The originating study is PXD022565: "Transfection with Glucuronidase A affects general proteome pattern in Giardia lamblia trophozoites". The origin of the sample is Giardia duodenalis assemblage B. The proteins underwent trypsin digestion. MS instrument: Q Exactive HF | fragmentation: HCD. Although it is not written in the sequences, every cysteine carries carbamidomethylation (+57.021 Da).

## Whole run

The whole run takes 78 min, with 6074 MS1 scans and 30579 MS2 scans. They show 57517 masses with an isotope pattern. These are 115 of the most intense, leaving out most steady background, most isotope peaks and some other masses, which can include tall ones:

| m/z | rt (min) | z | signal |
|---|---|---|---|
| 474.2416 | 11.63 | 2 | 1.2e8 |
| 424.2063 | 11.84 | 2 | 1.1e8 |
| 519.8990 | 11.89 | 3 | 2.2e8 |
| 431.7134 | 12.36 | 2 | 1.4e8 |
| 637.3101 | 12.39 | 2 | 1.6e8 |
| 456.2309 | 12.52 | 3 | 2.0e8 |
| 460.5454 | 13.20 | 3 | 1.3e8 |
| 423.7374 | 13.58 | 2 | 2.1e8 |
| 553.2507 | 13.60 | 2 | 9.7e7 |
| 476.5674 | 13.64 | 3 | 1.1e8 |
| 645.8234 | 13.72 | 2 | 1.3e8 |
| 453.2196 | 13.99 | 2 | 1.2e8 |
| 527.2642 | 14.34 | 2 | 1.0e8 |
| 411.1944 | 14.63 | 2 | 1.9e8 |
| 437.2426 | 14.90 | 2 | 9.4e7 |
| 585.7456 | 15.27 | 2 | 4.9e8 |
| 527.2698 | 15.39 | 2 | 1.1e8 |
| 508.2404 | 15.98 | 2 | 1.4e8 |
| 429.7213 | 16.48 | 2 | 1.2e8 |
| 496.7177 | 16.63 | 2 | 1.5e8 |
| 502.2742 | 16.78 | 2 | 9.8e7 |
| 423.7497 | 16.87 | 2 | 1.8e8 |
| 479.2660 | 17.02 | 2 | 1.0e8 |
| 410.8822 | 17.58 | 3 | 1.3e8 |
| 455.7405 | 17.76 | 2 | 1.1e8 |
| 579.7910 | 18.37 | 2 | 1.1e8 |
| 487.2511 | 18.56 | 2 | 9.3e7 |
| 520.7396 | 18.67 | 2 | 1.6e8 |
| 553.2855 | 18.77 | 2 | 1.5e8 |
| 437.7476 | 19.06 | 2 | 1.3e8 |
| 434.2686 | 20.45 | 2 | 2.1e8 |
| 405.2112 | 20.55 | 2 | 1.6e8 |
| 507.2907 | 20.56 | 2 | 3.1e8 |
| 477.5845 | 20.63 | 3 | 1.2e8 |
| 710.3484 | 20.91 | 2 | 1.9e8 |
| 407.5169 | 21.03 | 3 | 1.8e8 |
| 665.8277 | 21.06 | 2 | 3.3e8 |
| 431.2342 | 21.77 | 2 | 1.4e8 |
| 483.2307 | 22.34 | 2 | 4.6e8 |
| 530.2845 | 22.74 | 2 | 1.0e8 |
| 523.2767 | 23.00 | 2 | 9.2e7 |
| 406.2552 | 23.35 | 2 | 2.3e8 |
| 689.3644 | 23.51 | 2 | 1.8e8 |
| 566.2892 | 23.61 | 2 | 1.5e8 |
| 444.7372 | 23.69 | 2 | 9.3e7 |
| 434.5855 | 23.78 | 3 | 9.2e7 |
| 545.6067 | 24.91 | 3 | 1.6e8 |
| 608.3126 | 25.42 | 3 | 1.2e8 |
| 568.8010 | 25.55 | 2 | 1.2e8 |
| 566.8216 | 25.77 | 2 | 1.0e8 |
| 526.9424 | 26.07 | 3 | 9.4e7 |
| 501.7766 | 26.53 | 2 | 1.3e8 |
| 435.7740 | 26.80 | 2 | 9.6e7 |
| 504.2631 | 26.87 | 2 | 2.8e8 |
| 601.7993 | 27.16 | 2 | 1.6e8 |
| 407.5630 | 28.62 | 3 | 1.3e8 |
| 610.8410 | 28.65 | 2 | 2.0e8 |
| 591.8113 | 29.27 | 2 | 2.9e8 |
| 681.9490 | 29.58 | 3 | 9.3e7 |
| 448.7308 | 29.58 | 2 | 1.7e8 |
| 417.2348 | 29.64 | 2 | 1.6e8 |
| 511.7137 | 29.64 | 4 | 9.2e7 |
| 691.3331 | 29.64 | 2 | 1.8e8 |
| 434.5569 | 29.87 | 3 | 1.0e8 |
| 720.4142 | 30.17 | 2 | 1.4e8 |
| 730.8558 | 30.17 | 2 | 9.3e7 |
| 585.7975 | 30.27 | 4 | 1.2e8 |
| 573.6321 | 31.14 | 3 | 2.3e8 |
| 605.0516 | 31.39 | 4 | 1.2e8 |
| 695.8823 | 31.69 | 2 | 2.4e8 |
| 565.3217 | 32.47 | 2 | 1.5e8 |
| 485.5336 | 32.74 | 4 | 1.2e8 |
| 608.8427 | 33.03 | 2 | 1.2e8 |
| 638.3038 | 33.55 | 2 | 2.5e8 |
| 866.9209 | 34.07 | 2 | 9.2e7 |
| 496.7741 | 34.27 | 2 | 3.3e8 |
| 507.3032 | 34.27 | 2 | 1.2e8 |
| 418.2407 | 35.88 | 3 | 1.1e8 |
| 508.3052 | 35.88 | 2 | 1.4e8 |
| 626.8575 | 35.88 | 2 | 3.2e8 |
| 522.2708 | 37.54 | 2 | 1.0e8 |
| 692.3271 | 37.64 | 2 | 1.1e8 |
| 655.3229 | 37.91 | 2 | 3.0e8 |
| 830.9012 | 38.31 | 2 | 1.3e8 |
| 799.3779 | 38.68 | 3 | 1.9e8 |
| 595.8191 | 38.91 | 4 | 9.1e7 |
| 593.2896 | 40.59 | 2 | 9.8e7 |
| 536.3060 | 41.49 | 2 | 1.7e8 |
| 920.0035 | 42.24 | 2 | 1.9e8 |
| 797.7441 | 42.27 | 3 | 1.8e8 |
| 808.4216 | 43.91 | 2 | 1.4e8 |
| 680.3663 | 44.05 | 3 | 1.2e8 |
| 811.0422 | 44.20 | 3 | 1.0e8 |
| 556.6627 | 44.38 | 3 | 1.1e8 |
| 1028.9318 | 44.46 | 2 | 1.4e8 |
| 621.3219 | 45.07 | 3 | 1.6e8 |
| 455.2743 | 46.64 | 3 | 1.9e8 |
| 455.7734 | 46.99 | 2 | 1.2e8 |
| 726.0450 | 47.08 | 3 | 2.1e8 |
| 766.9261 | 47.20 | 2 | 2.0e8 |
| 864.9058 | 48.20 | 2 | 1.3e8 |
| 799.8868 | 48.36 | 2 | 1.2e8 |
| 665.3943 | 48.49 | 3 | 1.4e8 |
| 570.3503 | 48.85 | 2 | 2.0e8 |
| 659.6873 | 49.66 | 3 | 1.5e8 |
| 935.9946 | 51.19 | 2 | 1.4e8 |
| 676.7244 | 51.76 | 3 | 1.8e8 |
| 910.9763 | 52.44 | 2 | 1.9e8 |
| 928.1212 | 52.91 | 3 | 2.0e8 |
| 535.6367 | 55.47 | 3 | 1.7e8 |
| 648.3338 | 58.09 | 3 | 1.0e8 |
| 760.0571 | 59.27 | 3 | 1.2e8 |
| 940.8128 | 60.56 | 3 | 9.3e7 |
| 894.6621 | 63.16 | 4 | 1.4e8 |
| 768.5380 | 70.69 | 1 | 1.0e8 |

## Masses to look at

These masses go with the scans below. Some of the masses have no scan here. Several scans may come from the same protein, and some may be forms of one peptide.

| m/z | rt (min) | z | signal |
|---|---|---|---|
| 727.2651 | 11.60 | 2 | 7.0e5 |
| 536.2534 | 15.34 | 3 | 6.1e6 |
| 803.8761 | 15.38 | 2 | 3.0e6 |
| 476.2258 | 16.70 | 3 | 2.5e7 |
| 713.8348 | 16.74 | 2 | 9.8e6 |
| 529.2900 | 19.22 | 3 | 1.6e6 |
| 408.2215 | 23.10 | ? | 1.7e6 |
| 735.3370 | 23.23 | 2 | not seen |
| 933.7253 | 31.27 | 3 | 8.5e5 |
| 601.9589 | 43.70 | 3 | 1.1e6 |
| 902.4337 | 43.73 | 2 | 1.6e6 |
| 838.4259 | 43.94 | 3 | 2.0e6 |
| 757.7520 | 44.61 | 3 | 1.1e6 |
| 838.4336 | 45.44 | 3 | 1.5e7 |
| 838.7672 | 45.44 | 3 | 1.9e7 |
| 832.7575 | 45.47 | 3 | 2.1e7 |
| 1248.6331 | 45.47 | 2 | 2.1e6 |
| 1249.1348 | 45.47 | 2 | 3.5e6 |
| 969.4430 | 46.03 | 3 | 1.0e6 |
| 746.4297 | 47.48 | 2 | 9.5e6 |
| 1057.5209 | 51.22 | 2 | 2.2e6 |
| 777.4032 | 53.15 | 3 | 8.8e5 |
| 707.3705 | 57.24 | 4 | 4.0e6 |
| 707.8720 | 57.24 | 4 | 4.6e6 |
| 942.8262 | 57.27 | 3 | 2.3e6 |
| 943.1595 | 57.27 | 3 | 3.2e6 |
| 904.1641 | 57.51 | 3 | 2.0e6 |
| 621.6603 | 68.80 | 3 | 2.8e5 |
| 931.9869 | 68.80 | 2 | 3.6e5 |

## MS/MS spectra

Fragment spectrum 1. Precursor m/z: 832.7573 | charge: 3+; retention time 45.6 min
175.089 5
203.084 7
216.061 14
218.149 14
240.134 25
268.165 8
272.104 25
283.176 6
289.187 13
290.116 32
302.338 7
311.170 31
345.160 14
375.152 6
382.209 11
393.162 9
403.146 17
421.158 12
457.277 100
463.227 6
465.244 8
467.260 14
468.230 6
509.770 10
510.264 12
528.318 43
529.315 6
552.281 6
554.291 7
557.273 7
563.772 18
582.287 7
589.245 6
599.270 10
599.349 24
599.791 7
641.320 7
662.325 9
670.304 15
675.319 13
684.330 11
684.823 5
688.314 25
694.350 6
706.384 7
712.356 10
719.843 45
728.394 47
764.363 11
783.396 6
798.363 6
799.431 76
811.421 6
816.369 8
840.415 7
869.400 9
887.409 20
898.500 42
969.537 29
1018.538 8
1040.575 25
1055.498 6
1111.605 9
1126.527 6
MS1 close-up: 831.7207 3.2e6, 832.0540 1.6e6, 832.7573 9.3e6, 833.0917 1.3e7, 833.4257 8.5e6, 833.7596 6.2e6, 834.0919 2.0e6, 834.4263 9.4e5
Assignments: 218.149: y2 +AK, 289.187: y3 +A, 457.277: y5 +PA, 528.318: y6 +A, 599.349: y7 +A, 728.394: y8 +E, 799.431: y9 +A, 898.500: y10 +V, 969.537: y11 +A, 1040.575: y12 +A, 1111.605: y13 +A, 203.084: b2 +MA, 290.116: b3 +S, 421.158: b4 +M, 589.245: b6 +PA, 688.314: b7 +V, 816.369: b9 +GA, 887.409: b10 +A, 1055.498: b12 +PA, 1126.527: b13 +A, 272.104: b3-H2O, 403.146: b4-H2O, 670.304: b7-H2O, 798.363: b9-H2O, 869.400: b10-H2O, 175.089: a2, 393.162: a4, 240.134: int AAP, 268.165: int PAV, 311.170: int AAPA, 467.260: int PAVGAA
Candidate: MASMPAVGAAPAAASTAAAVAEAAPAAAK
Certainty: firm

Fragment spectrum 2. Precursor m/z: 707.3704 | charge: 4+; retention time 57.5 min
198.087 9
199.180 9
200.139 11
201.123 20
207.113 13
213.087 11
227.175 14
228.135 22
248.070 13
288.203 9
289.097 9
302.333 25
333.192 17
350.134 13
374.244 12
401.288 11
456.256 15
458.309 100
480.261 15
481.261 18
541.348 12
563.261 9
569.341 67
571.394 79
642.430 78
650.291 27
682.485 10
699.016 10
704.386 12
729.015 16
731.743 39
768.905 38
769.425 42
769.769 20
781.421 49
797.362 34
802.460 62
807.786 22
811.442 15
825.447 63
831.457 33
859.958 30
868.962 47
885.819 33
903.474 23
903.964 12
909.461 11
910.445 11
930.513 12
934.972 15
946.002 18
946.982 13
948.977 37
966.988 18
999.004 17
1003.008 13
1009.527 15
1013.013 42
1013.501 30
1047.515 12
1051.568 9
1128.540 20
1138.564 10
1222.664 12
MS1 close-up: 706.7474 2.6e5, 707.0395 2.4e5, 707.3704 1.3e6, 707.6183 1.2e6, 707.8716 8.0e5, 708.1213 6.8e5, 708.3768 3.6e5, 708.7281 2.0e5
Assignments: 288.203: y2 +IR, 401.288: y3 +L, 458.309: y4 +G, 571.394: y5 +L, 642.430: y6 +A, 802.460: y7 +C, 930.513: y8 +Q, 966.988: y16++, 456.256: b4, 569.341: b5 +L, 781.421: b7 +PD, 1009.527: b9 +LD, 1138.564: b10 +E, 704.386: b12++ +IR, 768.905: b13++ +E, 825.447: b14++ +I, 868.962: b15++ +S, 948.977: b16++ +C, 1013.013: b17++ +Q, 729.015: b18+++ +C, 1128.540: b19++ +A, 859.958: b15-H2O++, 541.348: a5, 199.180: int LL-CO, 201.123: int IS, 213.087: int PD, 227.175: int LL, 248.070: int SC, 289.097: int CQ
Candidate: RGELLPDLDEIREISCQCALGLIR
Certainty: firm

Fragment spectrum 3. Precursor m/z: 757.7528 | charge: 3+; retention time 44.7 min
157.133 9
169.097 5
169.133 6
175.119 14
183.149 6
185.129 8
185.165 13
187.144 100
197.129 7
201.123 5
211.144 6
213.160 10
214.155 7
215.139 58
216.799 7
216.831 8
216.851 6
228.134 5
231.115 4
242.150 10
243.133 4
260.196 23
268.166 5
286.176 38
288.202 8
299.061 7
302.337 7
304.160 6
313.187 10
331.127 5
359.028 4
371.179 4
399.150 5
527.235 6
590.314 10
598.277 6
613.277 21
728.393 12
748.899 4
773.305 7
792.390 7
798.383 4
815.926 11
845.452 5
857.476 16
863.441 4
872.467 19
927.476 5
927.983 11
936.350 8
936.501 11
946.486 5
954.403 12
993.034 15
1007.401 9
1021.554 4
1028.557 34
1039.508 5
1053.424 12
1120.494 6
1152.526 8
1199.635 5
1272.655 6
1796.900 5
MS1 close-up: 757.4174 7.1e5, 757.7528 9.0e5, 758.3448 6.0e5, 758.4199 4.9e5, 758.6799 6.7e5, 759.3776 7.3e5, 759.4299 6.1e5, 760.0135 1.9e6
Assignments: 260.196: y2 +LK, 590.314: y5 +SQD, 857.476: y8 +PAV, 815.926: y14++, 872.467: y15++ +L, 936.501: y16++ +Q, 993.034: y17++ +L, 1028.557: y18++ +A, 215.139: b2 +TL, 286.176: b3 +A, 927.983: y16-NH3++, 197.129: b2-H2O, 268.166: b3-H2O, 1199.635: b10-H2O, 187.144: a2, 157.133: int LA-CO, 169.097: int PA, 185.129: int LA, 214.155: int LQ-CO, 242.150: int LQ, 243.133: int LE, 313.187: int ALQ, 331.127: int SQD
Candidate: TLALQLEEYRPVPAVSQDLK at M+1
Certainty: good

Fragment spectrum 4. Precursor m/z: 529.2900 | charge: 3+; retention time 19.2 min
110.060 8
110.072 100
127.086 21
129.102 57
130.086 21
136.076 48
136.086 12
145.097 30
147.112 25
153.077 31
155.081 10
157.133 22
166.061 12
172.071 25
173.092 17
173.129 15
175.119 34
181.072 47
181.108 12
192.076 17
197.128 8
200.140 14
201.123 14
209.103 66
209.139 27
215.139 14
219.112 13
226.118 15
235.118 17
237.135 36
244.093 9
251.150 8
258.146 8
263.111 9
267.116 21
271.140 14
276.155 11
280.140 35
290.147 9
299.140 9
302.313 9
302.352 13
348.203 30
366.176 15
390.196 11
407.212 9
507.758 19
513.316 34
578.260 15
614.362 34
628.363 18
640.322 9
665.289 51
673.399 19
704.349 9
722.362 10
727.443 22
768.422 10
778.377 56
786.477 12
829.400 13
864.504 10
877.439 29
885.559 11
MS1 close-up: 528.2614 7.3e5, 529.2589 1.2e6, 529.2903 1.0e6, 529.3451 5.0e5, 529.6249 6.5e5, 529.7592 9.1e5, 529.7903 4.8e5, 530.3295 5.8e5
Assignments: 175.119: y1 +R, 513.316: y4 +PLQ, 614.362: y5 +T, 727.443: y6 +L, 864.504: y7 +H, 209.103: b2 +AH, 722.362: b7, 704.349: b7-H2O, 181.108: a2, 110.072: imm. H
Candidate: AHTVANQHLTPLQR
Certainty: good

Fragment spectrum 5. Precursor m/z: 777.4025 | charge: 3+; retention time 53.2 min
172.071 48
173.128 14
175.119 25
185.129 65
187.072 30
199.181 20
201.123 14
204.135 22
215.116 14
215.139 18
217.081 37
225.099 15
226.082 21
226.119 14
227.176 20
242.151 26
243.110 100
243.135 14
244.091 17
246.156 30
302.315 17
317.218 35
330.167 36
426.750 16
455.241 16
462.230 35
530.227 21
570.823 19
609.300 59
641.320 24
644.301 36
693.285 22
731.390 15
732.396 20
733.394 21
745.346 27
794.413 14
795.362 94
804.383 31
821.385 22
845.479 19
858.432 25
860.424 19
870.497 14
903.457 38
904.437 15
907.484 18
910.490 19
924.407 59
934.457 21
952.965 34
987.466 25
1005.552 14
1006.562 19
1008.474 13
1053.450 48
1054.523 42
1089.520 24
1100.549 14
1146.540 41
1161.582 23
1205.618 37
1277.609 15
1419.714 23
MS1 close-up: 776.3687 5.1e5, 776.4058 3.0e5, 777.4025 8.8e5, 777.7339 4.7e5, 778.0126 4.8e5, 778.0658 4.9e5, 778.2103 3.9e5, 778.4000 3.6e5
Assignments: 693.285: y6, 821.385: y7 +K, 934.457: y8 +L, 1205.618: y11 +ASI, 1419.714: y13 +DV, 860.424: y15++ +NW, 952.965: y17++ +NA, 185.129: b2 +IA, 1100.549: y20-NH3++
Candidate: IALQNANWDVASILKDEMGNK
Certainty: good

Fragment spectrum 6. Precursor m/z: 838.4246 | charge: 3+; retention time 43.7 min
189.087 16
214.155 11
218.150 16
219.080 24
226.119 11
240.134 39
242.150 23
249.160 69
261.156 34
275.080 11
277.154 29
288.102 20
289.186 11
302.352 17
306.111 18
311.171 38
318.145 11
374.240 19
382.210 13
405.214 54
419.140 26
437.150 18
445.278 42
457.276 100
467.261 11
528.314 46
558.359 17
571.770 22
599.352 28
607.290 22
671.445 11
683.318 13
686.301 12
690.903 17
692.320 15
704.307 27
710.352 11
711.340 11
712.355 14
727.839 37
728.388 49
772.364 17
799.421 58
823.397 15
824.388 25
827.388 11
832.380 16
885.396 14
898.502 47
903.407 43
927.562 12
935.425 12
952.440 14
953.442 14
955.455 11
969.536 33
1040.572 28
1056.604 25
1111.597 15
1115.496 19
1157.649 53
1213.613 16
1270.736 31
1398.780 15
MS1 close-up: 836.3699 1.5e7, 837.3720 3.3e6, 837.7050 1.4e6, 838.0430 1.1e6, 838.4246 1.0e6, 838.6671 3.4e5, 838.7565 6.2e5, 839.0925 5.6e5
Assignments: 218.150: y2 +AK, 289.186: y3 +A, 457.276: y5 +PA, 528.314: y6 +A, 599.352: y7 +A, 728.388: y8 +E, 799.421: y9 +A, 898.502: y10 +V, 969.536: y11 +A, 1040.572: y12 +A, 1111.597: y13 +A, 219.080: b2 +M(ox)A, 306.111: b3 +S, 437.150: b4 +M, 704.307: b7 +PAV, 832.380: b9 +GA, 903.407: b10 +A, 288.102: b3-H2O, 419.140: b4-H2O, 686.301: b7-H2O, 885.396: b10-H2O, 189.087: int ST, 240.134: int AAP, 242.150: int AAV, 311.171: int AAPA, 467.261: int PAVGAA
Candidate: M(ox)ASMPAVGAAPAAASTAAAVAEAAPAAAK at M+1
Certainty: firm

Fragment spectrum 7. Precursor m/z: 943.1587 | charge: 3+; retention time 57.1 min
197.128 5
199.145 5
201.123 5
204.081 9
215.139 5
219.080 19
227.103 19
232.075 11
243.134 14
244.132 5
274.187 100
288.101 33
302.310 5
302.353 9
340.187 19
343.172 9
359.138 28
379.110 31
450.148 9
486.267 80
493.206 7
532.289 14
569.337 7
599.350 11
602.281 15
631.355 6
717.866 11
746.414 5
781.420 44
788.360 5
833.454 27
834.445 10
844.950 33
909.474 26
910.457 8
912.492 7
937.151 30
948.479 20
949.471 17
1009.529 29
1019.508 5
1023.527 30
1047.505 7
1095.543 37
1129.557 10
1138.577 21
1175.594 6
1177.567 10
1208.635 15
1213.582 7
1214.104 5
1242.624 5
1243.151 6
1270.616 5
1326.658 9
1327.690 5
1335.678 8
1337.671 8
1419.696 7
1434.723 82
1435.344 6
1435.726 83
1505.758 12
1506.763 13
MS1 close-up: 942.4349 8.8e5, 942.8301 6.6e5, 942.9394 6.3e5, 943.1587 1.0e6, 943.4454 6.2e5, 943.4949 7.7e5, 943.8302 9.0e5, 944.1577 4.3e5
Assignments: 1177.567: y10, 1419.696: y12 +EI, 844.950: y14++ +IR, 909.474: y15++ +E, 1023.527: y17++ +LD, 1129.557: y19++ +PD, 1335.678: y23++, 343.172: b3 +RGE, 569.337: b5 +LL, 781.420: b7 +PD, 1009.529: b9 +LD, 1138.577: b10 +E, 1213.582: b21++, 1326.658: b23++ +LI, 937.151: parent-NH3+++, 486.267: int REIS
Candidate: RGELLPDLDEIREISCQCALGLIR at M+1
Certainty: good

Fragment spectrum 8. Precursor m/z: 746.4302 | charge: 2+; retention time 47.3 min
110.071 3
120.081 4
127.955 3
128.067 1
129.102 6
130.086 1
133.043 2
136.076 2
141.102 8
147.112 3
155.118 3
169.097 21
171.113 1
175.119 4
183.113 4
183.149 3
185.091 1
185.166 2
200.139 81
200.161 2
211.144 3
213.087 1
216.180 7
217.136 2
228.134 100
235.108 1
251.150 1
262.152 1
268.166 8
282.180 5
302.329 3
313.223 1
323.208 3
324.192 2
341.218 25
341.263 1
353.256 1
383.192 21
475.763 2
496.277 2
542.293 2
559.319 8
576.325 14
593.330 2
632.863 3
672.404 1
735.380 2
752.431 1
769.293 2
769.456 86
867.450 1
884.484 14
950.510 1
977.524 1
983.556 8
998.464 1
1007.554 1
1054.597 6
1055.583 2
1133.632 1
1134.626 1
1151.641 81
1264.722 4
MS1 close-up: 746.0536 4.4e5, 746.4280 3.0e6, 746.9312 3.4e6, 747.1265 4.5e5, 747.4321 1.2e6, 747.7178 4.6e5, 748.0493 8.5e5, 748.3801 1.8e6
Assignments: 175.119: y1 +R, 262.152: y2 +S, 559.319: y5 +PSL, 672.404: y6 +L, 769.456: y7 +P, 884.484: y8 +D, 983.556: y9 +V, 1054.597: y10 +A, 1151.641: y11 +P, 576.325: y11++, 1264.722: y12 +I, 632.863: y12++, 228.134: b2 +NI, 341.218: b3 +I, 542.293: y5-NH3, 752.431: y7-NH3, 867.450: y8-NH3, 1133.632: y11-H2O, 323.208: b3-H2O, 324.192: b3-NH3, 200.139: a2, 313.223: a3, 141.102: int PA-CO, 169.097: int PA, 171.113: int AV, 183.149: int IP-CO, 185.091: int PS, 211.144: int IP, 213.087: int DP, 268.166: int PAV, 282.180: int IPA, 383.192: int PAVD, 593.330: int PAVDPL, 1134.626: y11-H2O M+1
Candidate: NIIPAVDPLPSLSR
Certainty: firm

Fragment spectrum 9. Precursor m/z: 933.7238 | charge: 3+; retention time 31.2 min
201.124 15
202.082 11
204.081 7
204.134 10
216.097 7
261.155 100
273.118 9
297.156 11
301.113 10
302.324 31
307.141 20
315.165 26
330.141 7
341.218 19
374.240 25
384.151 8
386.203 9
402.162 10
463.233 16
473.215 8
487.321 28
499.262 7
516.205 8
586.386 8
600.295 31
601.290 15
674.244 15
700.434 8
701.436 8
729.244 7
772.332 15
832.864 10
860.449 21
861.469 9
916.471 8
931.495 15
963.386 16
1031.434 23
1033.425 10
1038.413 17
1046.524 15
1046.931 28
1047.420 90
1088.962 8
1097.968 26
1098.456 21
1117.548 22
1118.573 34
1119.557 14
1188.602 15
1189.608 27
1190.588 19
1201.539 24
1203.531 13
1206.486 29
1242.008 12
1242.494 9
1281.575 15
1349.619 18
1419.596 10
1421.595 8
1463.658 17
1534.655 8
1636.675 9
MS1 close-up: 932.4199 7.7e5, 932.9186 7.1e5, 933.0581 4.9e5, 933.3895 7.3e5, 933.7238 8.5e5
Assignments: 307.141: y2 +CK, 463.233: y4 +GV, 600.295: y5 +H, 772.332: y7 +GD, 1031.434: y9 +VC, 1201.539: y11 +GL, 1419.596: y13 +SM, 1534.655: y14 +D, 1046.931: y19++, 201.124: b2 +LS, 315.165: b3 +N, 386.203: b4 +A, 1038.413: y19-NH3++, 1088.962: y20-NH3++, 297.156: b3-H2O, 273.118: int SNA, 330.141: int SNAG, 674.244: int PAECTD
Candidate: LSNAGCTPAECTDSMGLVCGDHGVCK at M+3
Certainty: good

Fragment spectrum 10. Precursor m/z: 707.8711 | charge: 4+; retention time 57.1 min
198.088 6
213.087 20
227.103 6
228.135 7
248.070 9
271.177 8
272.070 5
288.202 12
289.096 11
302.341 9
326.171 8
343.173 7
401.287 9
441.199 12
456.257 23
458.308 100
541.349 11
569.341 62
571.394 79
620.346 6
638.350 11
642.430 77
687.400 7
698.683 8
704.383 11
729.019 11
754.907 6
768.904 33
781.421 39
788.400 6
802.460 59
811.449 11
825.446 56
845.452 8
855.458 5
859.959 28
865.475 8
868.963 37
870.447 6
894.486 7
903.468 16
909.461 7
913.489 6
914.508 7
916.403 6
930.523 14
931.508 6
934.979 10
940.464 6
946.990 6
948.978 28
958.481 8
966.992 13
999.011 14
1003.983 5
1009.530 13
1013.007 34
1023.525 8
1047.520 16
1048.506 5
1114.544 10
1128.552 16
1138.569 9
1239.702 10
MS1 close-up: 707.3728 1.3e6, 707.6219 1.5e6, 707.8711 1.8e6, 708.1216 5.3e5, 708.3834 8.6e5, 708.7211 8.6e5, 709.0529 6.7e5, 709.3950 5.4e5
Assignments: 288.202: y2 +IR, 401.287: y3 +L, 458.308: y4 +G, 571.394: y5 +L, 642.430: y6 +A, 802.460: y7 +C, 930.523: y8 +Q, 966.992: y16++, 1023.525: y17++ +L, 343.173: b3 +RGE, 456.257: b4 +L, 569.341: b5 +L, 781.421: b7 +PD, 1009.530: b9 +LD, 1138.569: b10 +E, 704.383: b12++ +IR, 768.904: b13++ +E, 825.446: b14++ +I, 868.963: b15++ +S, 948.978: b16++ +C, 1013.007: b17++ +Q, 729.019: b18+++ +C, 1128.552: b19++ +A, 271.177: y2-NH3, 913.489: y8-NH3, 859.959: b15-H2O++, 940.464: b16-NH3++, 541.349: a5, 213.087: int PD, 248.070: int SC, 289.096: int CQ, 326.171: int LPD, 441.199: int PDLD
Candidate: RGELLPDLDEIREISCQCALGLIR at M+2
Certainty: firm

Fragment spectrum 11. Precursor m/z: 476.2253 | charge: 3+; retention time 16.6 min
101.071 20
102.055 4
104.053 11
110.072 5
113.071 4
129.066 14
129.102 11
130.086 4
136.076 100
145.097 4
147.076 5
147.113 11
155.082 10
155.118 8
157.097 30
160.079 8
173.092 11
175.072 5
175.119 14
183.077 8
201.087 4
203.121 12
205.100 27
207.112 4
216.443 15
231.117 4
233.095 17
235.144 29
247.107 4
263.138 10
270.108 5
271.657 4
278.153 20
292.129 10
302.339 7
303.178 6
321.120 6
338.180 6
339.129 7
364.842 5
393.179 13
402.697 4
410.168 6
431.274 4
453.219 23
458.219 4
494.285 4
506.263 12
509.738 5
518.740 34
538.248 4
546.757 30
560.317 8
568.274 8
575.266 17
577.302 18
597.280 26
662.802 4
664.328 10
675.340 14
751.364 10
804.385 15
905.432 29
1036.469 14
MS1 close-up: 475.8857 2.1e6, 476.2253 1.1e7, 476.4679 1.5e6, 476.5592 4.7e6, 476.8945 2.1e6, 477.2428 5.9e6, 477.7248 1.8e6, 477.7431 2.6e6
Assignments: 175.119: y1 +R, 303.178: y2 +Q, 431.274: y3 +K, 560.317: y4 +E, 675.340: y5 +D, 804.385: y6 +E, 402.697: y6++, 905.432: y7 +T, 453.219: y7++, 1036.469: y8 +M, 518.740: y8++, 568.274: y9++ +V, 129.066: b2 +GA, 292.129: b3 +Y, 271.657: y4-H2O++, 509.738: y8-H2O++, 101.071: a2, 203.121: int VM-CO, 205.100: int MT-CO, 231.117: int VM, 233.095: int MT, 235.144: int YV-CO, 263.138: int YV, 102.055: imm. E, 104.053: imm. M, 136.076: imm. Y
Candidate: GAYVMTEDEKQR
Certainty: firm

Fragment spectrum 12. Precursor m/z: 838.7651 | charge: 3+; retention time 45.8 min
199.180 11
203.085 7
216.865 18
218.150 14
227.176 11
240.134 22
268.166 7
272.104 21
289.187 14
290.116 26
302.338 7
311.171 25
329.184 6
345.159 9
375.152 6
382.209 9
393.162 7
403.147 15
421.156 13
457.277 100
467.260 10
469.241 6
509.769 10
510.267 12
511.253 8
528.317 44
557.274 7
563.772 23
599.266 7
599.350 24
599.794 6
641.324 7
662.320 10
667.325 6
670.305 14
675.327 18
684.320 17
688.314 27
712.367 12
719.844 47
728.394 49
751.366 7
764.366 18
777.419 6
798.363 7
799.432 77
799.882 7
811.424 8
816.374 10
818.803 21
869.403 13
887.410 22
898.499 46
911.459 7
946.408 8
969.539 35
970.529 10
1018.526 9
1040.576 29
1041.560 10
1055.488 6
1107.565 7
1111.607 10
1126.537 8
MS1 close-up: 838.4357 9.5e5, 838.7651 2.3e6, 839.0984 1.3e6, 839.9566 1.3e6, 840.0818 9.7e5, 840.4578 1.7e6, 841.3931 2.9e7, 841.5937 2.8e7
Assignments: 218.150: y2 +AK, 289.187: y3 +A, 457.277: y5 +PA, 528.317: y6 +A, 599.350: y7 +A, 728.394: y8 +E, 799.432: y9 +A, 898.499: y10 +V, 969.539: y11 +A, 1040.576: y12 +A, 1111.607: y13 +A, 203.085: b2 +MA, 290.116: b3 +S, 421.156: b4 +M, 688.314: b7 +PAV, 816.374: b9 +GA, 887.410: b10 +A, 272.104: b3-H2O, 403.147: b4-H2O, 670.305: b7-H2O, 798.363: b9-H2O, 869.403: b10-H2O, 393.162: a4, 240.134: int AAP, 268.166: int PAV, 311.171: int AAPA, 467.260: int PAVGAA
Candidate: MASMPAVGAAP(ox)AAASTAAAVAEAAPAAAK at M+2
Certainty: good

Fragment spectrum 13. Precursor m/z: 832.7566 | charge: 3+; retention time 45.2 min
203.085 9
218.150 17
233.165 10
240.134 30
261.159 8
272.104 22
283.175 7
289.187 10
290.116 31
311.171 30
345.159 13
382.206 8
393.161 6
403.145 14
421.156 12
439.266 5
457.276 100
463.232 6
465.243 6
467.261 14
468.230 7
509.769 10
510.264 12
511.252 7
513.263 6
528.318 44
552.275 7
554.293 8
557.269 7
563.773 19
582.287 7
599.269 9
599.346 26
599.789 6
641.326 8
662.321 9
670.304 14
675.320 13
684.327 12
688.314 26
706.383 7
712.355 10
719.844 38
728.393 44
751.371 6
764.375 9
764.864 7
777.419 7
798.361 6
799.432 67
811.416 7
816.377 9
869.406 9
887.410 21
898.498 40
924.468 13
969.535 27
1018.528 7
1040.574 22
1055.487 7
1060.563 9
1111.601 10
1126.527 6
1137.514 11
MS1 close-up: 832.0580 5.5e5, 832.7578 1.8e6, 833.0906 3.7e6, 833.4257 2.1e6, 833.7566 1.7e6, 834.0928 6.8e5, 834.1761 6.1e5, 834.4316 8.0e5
The same precursor as scan 1 and at about the same time. Shared peaks include scan 1's y6, y7, y8, y9, y10, y11, y12 and y13.
Assignments: 218.150: y2 +AK, 289.187: y3 +A, 457.276: y5 +PA, 528.318: y6 +A, 599.346: y7 +A, 728.393: y8 +E, 799.432: y9 +A, 898.498: y10 +V, 969.535: y11 +A, 1040.574: y12 +A, 1111.601: y13 +A, 203.085: b2 +MA, 290.116: b3 +S, 421.156: b4 +M, 688.314: b7 +PAV, 816.377: b9 +GA, 887.410: b10 +A, 1055.487: b12 +PA, 1126.527: b13 +A, 272.104: b3-H2O, 403.145: b4-H2O, 670.304: b7-H2O, 798.361: b9-H2O, 869.406: b10-H2O, 393.161: a4, 240.134: int AAP, 311.171: int AAPA, 467.261: int PAVGAA
Candidate: MASMPAVGAAPAAASTAAAVAEAAPAAAK
Certainty: firm

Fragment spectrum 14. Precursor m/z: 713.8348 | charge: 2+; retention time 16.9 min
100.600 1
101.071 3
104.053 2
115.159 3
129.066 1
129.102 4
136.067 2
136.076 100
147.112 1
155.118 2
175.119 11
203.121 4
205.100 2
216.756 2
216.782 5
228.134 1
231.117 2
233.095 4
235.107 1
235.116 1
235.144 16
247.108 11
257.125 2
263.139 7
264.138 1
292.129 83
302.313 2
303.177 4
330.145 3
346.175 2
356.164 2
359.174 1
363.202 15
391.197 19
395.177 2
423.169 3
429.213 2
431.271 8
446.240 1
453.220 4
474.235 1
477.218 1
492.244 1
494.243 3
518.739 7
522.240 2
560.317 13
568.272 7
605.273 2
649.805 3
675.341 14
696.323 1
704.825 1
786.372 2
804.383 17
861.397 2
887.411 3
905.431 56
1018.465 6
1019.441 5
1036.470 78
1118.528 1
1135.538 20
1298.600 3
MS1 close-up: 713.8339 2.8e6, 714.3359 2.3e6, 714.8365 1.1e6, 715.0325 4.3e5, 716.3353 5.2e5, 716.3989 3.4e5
Same neutral mass as scan 11, in a different charge state and at about the same time. Recurring here: scan 11's y4, y5, y6, y7, y7++, y8, y8++ and y9++.
Assignments: 175.119: y1 +R, 303.177: y2 +Q, 431.271: y3 +K, 560.317: y4 +E, 675.341: y5 +D, 804.383: y6 +E, 905.431: y7 +T, 453.220: y7++, 1036.470: y8 +M, 518.739: y8++, 1135.538: y9 +V, 568.272: y9++, 1298.600: y10 +Y, 649.805: y10++, 129.066: b2 +GA, 292.129: b3 +Y, 391.197: b4 +V, 522.240: b5 +M, 786.372: y6-H2O, 1018.465: y8-H2O, 1019.441: y8-NH3, 605.273: b6-H2O, 101.071: a2, 363.202: a4, 494.243: a5, 704.825: parent-H2O++, 203.121: int VM-CO, 205.100: int MT-CO, 231.117: int VM, 233.095: int MT, 235.107: int AY, 235.144: int YV-CO, 263.139: int YV, 104.053: imm. M, 136.076: imm. Y
Candidate: GAYVMTEDEKQR
Certainty: firm

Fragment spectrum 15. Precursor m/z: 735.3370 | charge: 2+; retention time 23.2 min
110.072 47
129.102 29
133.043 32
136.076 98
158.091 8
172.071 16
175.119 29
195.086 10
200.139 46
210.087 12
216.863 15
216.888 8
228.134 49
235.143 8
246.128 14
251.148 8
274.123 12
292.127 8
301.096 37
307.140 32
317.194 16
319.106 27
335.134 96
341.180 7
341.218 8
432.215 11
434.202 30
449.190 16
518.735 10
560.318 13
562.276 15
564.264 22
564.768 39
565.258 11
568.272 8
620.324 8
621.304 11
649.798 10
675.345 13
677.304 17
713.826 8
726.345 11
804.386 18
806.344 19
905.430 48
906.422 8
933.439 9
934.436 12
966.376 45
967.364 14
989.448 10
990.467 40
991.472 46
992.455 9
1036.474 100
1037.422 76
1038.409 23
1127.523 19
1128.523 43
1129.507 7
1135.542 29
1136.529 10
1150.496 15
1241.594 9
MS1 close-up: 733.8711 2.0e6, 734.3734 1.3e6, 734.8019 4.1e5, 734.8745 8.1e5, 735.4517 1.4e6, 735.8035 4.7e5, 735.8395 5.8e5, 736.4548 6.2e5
Compared with scan 14, the neutral mass is about 43.00 Da heavier. Shared peaks include scan 14's y5, y6, y7, y8, y8++, y9, y9++ and y10++. Shifted by that mass: that scan's b2 to 172.071, b3 to 335.134, b4 to 434.202.
Assignments: 175.119: y1 +R, 560.318: y4 +EKQ, 675.345: y5 +D, 804.386: y6 +E, 905.430: y7 +T, 1036.474: y8 +M, 518.735: y8++, 1135.542: y9 +V, 568.272: y9++, 649.798: y10++ +Y, 172.071: b2 +(carb)-GA, 335.134: b3 +Y, 434.202: b4 +V, 158.091: y1-NH3, 307.140: a3, 136.076: imm. Y
Candidate: (carb)-GAYVMTEDEKQR
Certainty: fair

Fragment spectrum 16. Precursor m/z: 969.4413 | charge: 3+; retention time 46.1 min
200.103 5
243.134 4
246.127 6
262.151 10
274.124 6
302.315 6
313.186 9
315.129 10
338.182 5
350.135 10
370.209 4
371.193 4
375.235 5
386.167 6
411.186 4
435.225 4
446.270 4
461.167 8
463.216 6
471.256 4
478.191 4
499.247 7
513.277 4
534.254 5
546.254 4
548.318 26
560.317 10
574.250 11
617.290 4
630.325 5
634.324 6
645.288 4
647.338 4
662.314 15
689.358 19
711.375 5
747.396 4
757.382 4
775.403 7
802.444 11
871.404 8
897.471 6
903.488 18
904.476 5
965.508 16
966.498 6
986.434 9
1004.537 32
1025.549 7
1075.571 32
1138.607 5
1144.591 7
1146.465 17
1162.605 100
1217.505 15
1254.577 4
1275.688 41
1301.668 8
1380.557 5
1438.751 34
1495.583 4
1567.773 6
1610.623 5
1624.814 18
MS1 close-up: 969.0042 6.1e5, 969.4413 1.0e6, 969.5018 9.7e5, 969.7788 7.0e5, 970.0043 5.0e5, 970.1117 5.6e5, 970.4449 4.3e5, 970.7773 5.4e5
Assignments: 338.182: y2 +YR, 548.318: y4 +PI, 711.375: y5 +Y, 871.404: y6 +C, 986.434: y7 +D, 1146.465: y8 +C, 1217.505: y9 +A, 1380.557: y10 +Y, 1495.583: y11 +D, 1610.623: y12 +D, 274.124: b2 +CL, 630.325: b5 +LKD, 897.471: b8 +PGL, 1025.549: b10 +AG, 513.277: b10++, 1138.607: b11 +L, 246.127: a2, 350.135: int DYA
Candidate: CLLKDPGLAGLSADDYACDCYPIYR
Certainty: firm

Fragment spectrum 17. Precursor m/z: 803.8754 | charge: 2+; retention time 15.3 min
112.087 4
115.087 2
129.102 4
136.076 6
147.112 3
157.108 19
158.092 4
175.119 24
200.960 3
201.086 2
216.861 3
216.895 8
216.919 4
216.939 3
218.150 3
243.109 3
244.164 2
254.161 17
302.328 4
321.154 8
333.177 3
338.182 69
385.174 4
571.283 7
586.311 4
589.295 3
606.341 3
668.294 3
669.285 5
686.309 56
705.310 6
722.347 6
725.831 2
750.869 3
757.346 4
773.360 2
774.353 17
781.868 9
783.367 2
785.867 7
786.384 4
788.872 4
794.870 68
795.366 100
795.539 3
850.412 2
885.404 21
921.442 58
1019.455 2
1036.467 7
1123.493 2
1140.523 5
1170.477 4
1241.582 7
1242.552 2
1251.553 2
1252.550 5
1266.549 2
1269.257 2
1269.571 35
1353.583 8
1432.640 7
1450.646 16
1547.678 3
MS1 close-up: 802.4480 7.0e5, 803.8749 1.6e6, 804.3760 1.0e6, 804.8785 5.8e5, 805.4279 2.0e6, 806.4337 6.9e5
Assignments: 175.119: y1 +R, 338.182: y2 +Y, 722.347: y6, 850.412: y7 +Q, 921.442: y8 +A, 1036.467: y9 +D, 1266.549: y11 +TE, 1353.583: y12 +S, 1450.646: y13 +P, 725.831: y13++, 254.161: b2 +RP, 571.283: b5 +STE, 686.309: b6 +D, 757.346: b7 +A, 885.404: b8 +Q, 1140.523: b11 +PSA, 1269.571: b12 +E, 1432.640: b13 +Y, 157.108: y1-H2O, 158.092: y1-NH3, 321.154: y2-NH3, 668.294: b6-H2O, 669.285: b6-NH3, 1123.493: b11-NH3, 1251.553: b12-H2O, 1252.550: b12-NH3, 1241.582: a12, 794.870: parent-H2O++, 795.366: parent-NH3++, 201.086: int AE, 385.174: int PSAE, 112.087: imm. R-NH3, 136.076: imm. Y
Candidate: RPSTEDAQPSAEYR
Certainty: firm

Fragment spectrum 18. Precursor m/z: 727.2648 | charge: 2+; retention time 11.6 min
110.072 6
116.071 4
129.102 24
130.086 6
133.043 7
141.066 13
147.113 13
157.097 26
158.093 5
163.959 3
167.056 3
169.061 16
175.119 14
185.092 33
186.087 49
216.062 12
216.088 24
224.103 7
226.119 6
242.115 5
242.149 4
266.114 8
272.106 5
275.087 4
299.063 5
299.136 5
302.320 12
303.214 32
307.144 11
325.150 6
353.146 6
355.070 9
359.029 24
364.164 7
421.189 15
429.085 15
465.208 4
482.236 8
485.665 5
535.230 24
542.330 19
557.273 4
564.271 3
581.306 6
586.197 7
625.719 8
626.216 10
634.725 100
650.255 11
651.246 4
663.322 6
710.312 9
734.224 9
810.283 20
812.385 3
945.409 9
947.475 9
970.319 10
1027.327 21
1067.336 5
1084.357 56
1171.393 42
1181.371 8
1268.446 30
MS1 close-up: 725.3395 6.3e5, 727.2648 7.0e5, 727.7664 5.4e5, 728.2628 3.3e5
Assignments: nothing assigned
Candidate: unidentified

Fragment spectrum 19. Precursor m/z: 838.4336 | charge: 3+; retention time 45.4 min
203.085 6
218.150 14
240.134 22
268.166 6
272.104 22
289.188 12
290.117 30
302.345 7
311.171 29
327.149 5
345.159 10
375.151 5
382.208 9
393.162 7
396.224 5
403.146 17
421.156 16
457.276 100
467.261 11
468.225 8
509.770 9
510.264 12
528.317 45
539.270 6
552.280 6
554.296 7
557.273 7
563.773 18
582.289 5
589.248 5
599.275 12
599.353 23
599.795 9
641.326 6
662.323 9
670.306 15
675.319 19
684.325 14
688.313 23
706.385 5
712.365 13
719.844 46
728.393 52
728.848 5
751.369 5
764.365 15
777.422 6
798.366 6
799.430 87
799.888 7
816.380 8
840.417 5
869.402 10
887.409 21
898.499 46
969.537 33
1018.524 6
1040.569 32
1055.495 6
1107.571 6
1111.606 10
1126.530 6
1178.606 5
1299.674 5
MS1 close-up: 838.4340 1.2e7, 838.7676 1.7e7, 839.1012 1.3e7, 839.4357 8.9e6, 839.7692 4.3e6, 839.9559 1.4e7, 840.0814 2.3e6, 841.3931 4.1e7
Assignments: 218.150: y2 +AK, 289.188: y3 +A, 457.276: y5 +PA, 528.317: y6 +A, 599.353: y7 +A, 728.393: y8 +E, 799.430: y9 +A, 898.499: y10 +V, 969.537: y11 +A, 1040.569: y12 +A, 1111.606: y13 +A, 203.085: b2 +MA, 290.117: b3 +S, 421.156: b4 +M, 589.248: b6 +PA, 688.313: b7 +V, 816.380: b9 +GA, 887.409: b10 +A, 272.104: b3-H2O, 403.146: b4-H2O, 670.306: b7-H2O, 798.366: b9-H2O, 869.402: b10-H2O, 393.162: a4, 240.134: int AAP, 268.166: int PAV, 311.171: int AAPA, 396.224: int PAVGA, 467.261: int PAVGAA
Candidate: MASMPAVGAAP(ox)AAASTAAAVAEAAPAAAK at M+1
Certainty: good

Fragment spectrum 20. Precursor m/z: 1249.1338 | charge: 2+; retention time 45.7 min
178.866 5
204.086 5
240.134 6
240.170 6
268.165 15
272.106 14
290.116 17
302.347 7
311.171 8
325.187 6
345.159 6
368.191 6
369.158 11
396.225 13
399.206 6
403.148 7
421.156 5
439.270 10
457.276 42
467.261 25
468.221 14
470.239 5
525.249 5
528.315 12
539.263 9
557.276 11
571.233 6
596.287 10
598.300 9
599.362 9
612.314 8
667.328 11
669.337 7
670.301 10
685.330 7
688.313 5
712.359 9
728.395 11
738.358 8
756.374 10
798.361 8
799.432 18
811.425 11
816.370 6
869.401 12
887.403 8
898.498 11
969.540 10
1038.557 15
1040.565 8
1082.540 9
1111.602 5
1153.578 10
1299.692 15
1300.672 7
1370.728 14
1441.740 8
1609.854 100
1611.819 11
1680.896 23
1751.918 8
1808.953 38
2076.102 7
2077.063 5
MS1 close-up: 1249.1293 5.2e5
Assignments: 457.276: y5, 528.315: y6 +A, 599.362: y7 +A, 728.395: y8 +E, 799.432: y9 +A, 898.498: y10 +V, 969.540: y11 +A, 1040.565: y12 +A, 1111.602: y13 +A, 1299.692: y15 +ST, 1370.728: y16 +A, 1441.740: y17 +A, 1609.854: y19 +PA, 1680.896: y20 +A, 1751.918: y21 +A, 1808.953: y22 +G, 2076.102: y25 +PAV, 1038.557: y25++, 290.116: b3 +MAS, 421.156: b4 +M, 688.313: b7 +PAV, 816.370: b9 +GA, 887.403: b10 +A, 272.106: b3-H2O, 403.148: b4-H2O, 571.233: b6-H2O, 670.301: b7-H2O, 798.361: b9-H2O, 869.401: b10-H2O, 240.134: int AAP, 268.165: int PAV, 311.171: int AAPA, 325.187: int PAVG, 396.225: int PAVGA, 399.206: int MPAV, 467.261: int PAVGAA
Candidate: MASMPAVGAAPAAASTAAAVAEAAPAAAK at M+1
Certainty: firm

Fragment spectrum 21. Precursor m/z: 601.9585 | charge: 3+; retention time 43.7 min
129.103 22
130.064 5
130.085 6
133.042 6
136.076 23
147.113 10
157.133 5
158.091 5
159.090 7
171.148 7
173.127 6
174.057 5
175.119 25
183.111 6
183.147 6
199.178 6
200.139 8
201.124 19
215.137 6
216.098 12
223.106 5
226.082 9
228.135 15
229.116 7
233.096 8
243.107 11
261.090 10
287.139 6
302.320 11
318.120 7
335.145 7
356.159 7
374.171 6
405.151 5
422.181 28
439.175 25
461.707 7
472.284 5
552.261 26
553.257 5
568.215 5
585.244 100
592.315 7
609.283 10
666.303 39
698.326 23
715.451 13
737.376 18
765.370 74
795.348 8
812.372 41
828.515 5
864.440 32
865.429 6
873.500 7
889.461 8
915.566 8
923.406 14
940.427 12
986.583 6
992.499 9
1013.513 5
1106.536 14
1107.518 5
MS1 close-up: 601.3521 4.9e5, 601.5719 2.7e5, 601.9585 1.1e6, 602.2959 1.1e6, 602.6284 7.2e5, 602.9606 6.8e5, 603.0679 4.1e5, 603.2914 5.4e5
Assignments: 175.119: y1 +R, 335.145: y2 +C, 422.181: y3 +S, 585.244: y4 +Y, 698.326: y5 +I, 812.372: y6 +N, 940.427: y7 +Q, 174.057: b1 +(ac)-M, 439.175: b3 +QH, 552.261: b4 +L, 609.283: b5 +G, 666.303: b6 +G, 765.370: b7 +V, 864.440: b8 +V, 992.499: b9 +Q, 1106.536: b10 +N, 158.091: y1-NH3, 318.120: y2-NH3, 405.151: y3-NH3, 568.215: y4-NH3, 795.348: y6-NH3, 923.406: y7-NH3, 737.376: a7, 200.139: int VQ-CO, 228.135: int VQ, 243.107: int QN, 133.042: imm. C(cam), 136.076: imm. Y
Candidate: (ac)-MQHLGGVVQNIYSCR
Certainty: firm
Protein: Uncharacterized protein (QR46_2374, A0A132NU49)

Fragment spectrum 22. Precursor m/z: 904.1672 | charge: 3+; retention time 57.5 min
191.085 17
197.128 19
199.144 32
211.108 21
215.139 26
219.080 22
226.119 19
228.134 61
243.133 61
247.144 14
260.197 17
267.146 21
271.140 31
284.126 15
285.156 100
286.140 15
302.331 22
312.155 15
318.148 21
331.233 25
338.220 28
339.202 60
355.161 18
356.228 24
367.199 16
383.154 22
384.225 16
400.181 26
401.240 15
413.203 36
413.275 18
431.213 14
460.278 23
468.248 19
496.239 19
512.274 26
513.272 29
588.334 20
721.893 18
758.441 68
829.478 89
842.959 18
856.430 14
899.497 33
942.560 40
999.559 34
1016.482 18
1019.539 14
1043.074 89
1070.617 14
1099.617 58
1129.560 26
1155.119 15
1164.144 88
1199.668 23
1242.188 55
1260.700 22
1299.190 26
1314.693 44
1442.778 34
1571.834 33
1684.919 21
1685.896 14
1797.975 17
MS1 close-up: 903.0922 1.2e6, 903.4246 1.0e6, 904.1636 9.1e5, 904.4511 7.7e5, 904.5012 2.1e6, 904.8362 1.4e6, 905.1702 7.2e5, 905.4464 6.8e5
Assignments: 260.197: y2 +LK, 331.233: y3 +A, 460.278: y4 +E, 588.334: y5 +Q, 758.441: y7 +GL, 829.478: y8 +A, 942.560: y9 +I, 1070.617: y10 +Q, 1199.668: y11 +E, 1314.693: y12 +D, 1442.778: y13 +K, 721.893: y13++, 1571.834: y14 +E, 1684.919: y15 +L, 842.959: y15++, 1797.975: y16 +L, 899.497: y16++, 999.559: y18++ +TV, 1043.074: y19++ +S, 1099.617: y20++ +I, 1164.144: y21++ +E, 1242.188: y23++ +GV, 1299.190: y24++ +N, 228.134: b2 +IN, 285.156: b3 +G, 384.225: b4 +V, 513.272: b5 +E, 1155.119: y21-H2O++, 211.108: b2-NH3, 267.146: b3-H2O, 367.199: b4-NH3, 496.239: b5-NH3, 356.228: a4, 215.139: int EI-CO, 243.133: int EI, 271.140: int NGV, 286.140: int GVE, 400.181: int NGVE, 401.240: int ISTV, 431.213: int EIST
Candidate: INGVEISTVLLEKDEQIAGLQEALK
Certainty: firm

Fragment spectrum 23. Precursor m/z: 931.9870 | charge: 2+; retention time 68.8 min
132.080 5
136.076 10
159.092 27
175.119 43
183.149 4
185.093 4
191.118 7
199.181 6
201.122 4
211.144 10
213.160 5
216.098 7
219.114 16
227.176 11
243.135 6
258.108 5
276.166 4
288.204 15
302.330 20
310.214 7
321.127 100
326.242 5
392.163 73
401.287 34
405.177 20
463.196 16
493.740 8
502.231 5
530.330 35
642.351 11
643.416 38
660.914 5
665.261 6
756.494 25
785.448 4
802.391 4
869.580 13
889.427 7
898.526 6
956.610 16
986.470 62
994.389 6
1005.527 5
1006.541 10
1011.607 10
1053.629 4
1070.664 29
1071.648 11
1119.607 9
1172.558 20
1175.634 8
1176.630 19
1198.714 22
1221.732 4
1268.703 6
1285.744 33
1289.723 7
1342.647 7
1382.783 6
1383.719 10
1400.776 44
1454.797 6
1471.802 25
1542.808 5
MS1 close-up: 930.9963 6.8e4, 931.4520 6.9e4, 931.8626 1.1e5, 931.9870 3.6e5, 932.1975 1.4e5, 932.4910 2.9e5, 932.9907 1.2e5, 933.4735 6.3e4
Assignments: 175.119: y1 +R, 288.204: y2 +L, 401.287: y3 +L, 530.330: y4 +E, 643.416: y5 +L, 756.494: y6 +L, 869.580: y7 +L, 956.610: y8 +S, 1070.664: y9 +N, 1198.714: y10 +Q, 1285.744: y11 +S, 1400.776: y12 +D, 1471.802: y13 +A, 321.127: b2 +(ac)-MF, 392.163: b3 +A, 463.196: b4 +A, 665.261: b6 +DS, 994.389: b9 +QNS, 1053.629: y9-NH3, 1268.703: y11-NH3, 1382.783: y12-H2O, 1454.797: y13-NH3, 191.118: int FA-CO, 199.181: int LL-CO, 201.122: int SL, 216.098: int SQ, 219.114: int FA, 227.176: int LL, 243.135: int LE, 258.108: int AAD, 405.177: int FAAD
Candidate: (ac)-MFAADSQNSLLLELLR
Certainty: firm

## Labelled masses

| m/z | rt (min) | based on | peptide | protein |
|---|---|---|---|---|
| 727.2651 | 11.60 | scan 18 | not assigned | - |
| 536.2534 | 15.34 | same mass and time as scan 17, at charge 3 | RPSTEDAQPSAEYR | - |
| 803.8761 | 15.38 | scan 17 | RPSTEDAQPSAEYR | - |
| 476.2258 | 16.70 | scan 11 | GAYVMTEDEKQR | - |
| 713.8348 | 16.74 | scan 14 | GAYVMTEDEKQR | - |
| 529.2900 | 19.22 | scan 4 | AHTVANQHLTPLQR | - |
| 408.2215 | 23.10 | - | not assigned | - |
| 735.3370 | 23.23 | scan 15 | (carb)-GAYVMTEDEKQR (uncertain) | - |
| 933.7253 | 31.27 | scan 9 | LSNAGCTPAECTDSMGLVCGDHGVCK at M+3 | - |
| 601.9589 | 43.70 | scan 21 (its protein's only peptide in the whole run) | (ac)-MQHLGGVVQNIYSCR | Uncharacterized protein (A0A132NU49) (rests on one peptide) |
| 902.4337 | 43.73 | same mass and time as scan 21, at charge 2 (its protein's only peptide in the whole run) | (ac)-MQHLGGVVQNIYSCR | Uncharacterized protein (A0A132NU49) (rests on one peptide) |
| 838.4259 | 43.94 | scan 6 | M(ox)ASMPAVGAAPAAASTAAAVAEAAPAAAK at M+1 | - |
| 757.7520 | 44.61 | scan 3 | TLALQLEEYRPVPAVSQDLK at M+1 | - |
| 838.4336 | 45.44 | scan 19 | MASMPAVGAAP(ox)AAASTAAAVAEAAPAAAK at M+1 | - |
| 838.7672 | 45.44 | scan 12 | MASMPAVGAAP(ox)AAASTAAAVAEAAPAAAK at M+2 | - |
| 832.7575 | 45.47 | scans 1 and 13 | MASMPAVGAAPAAASTAAAVAEAAPAAAK | - |
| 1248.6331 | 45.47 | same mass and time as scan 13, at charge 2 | MASMPAVGAAPAAASTAAAVAEAAPAAAK | - |
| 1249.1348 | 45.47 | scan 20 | MASMPAVGAAPAAASTAAAVAEAAPAAAK at M+1 | - |
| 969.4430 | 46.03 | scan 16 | CLLKDPGLAGLSADDYACDCYPIYR | - |
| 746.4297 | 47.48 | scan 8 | NIIPAVDPLPSLSR | - |
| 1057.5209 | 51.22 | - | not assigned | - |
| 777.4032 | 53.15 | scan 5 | IALQNANWDVASILKDEMGNK | - |
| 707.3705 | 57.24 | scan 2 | RGELLPDLDEIREISCQCALGLIR | - |
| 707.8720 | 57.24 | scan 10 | RGELLPDLDEIREISCQCALGLIR at M+2 | - |
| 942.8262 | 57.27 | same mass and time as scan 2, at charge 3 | RGELLPDLDEIREISCQCALGLIR | - |
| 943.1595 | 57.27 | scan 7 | RGELLPDLDEIREISCQCALGLIR at M+1 | - |
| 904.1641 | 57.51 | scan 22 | INGVEISTVLLEKDEQIAGLQEALK | - |
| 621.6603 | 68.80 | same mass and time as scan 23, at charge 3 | (ac)-MFAADSQNSLLLELLR | - |
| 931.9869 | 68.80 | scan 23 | (ac)-MFAADSQNSLLLELLR | - |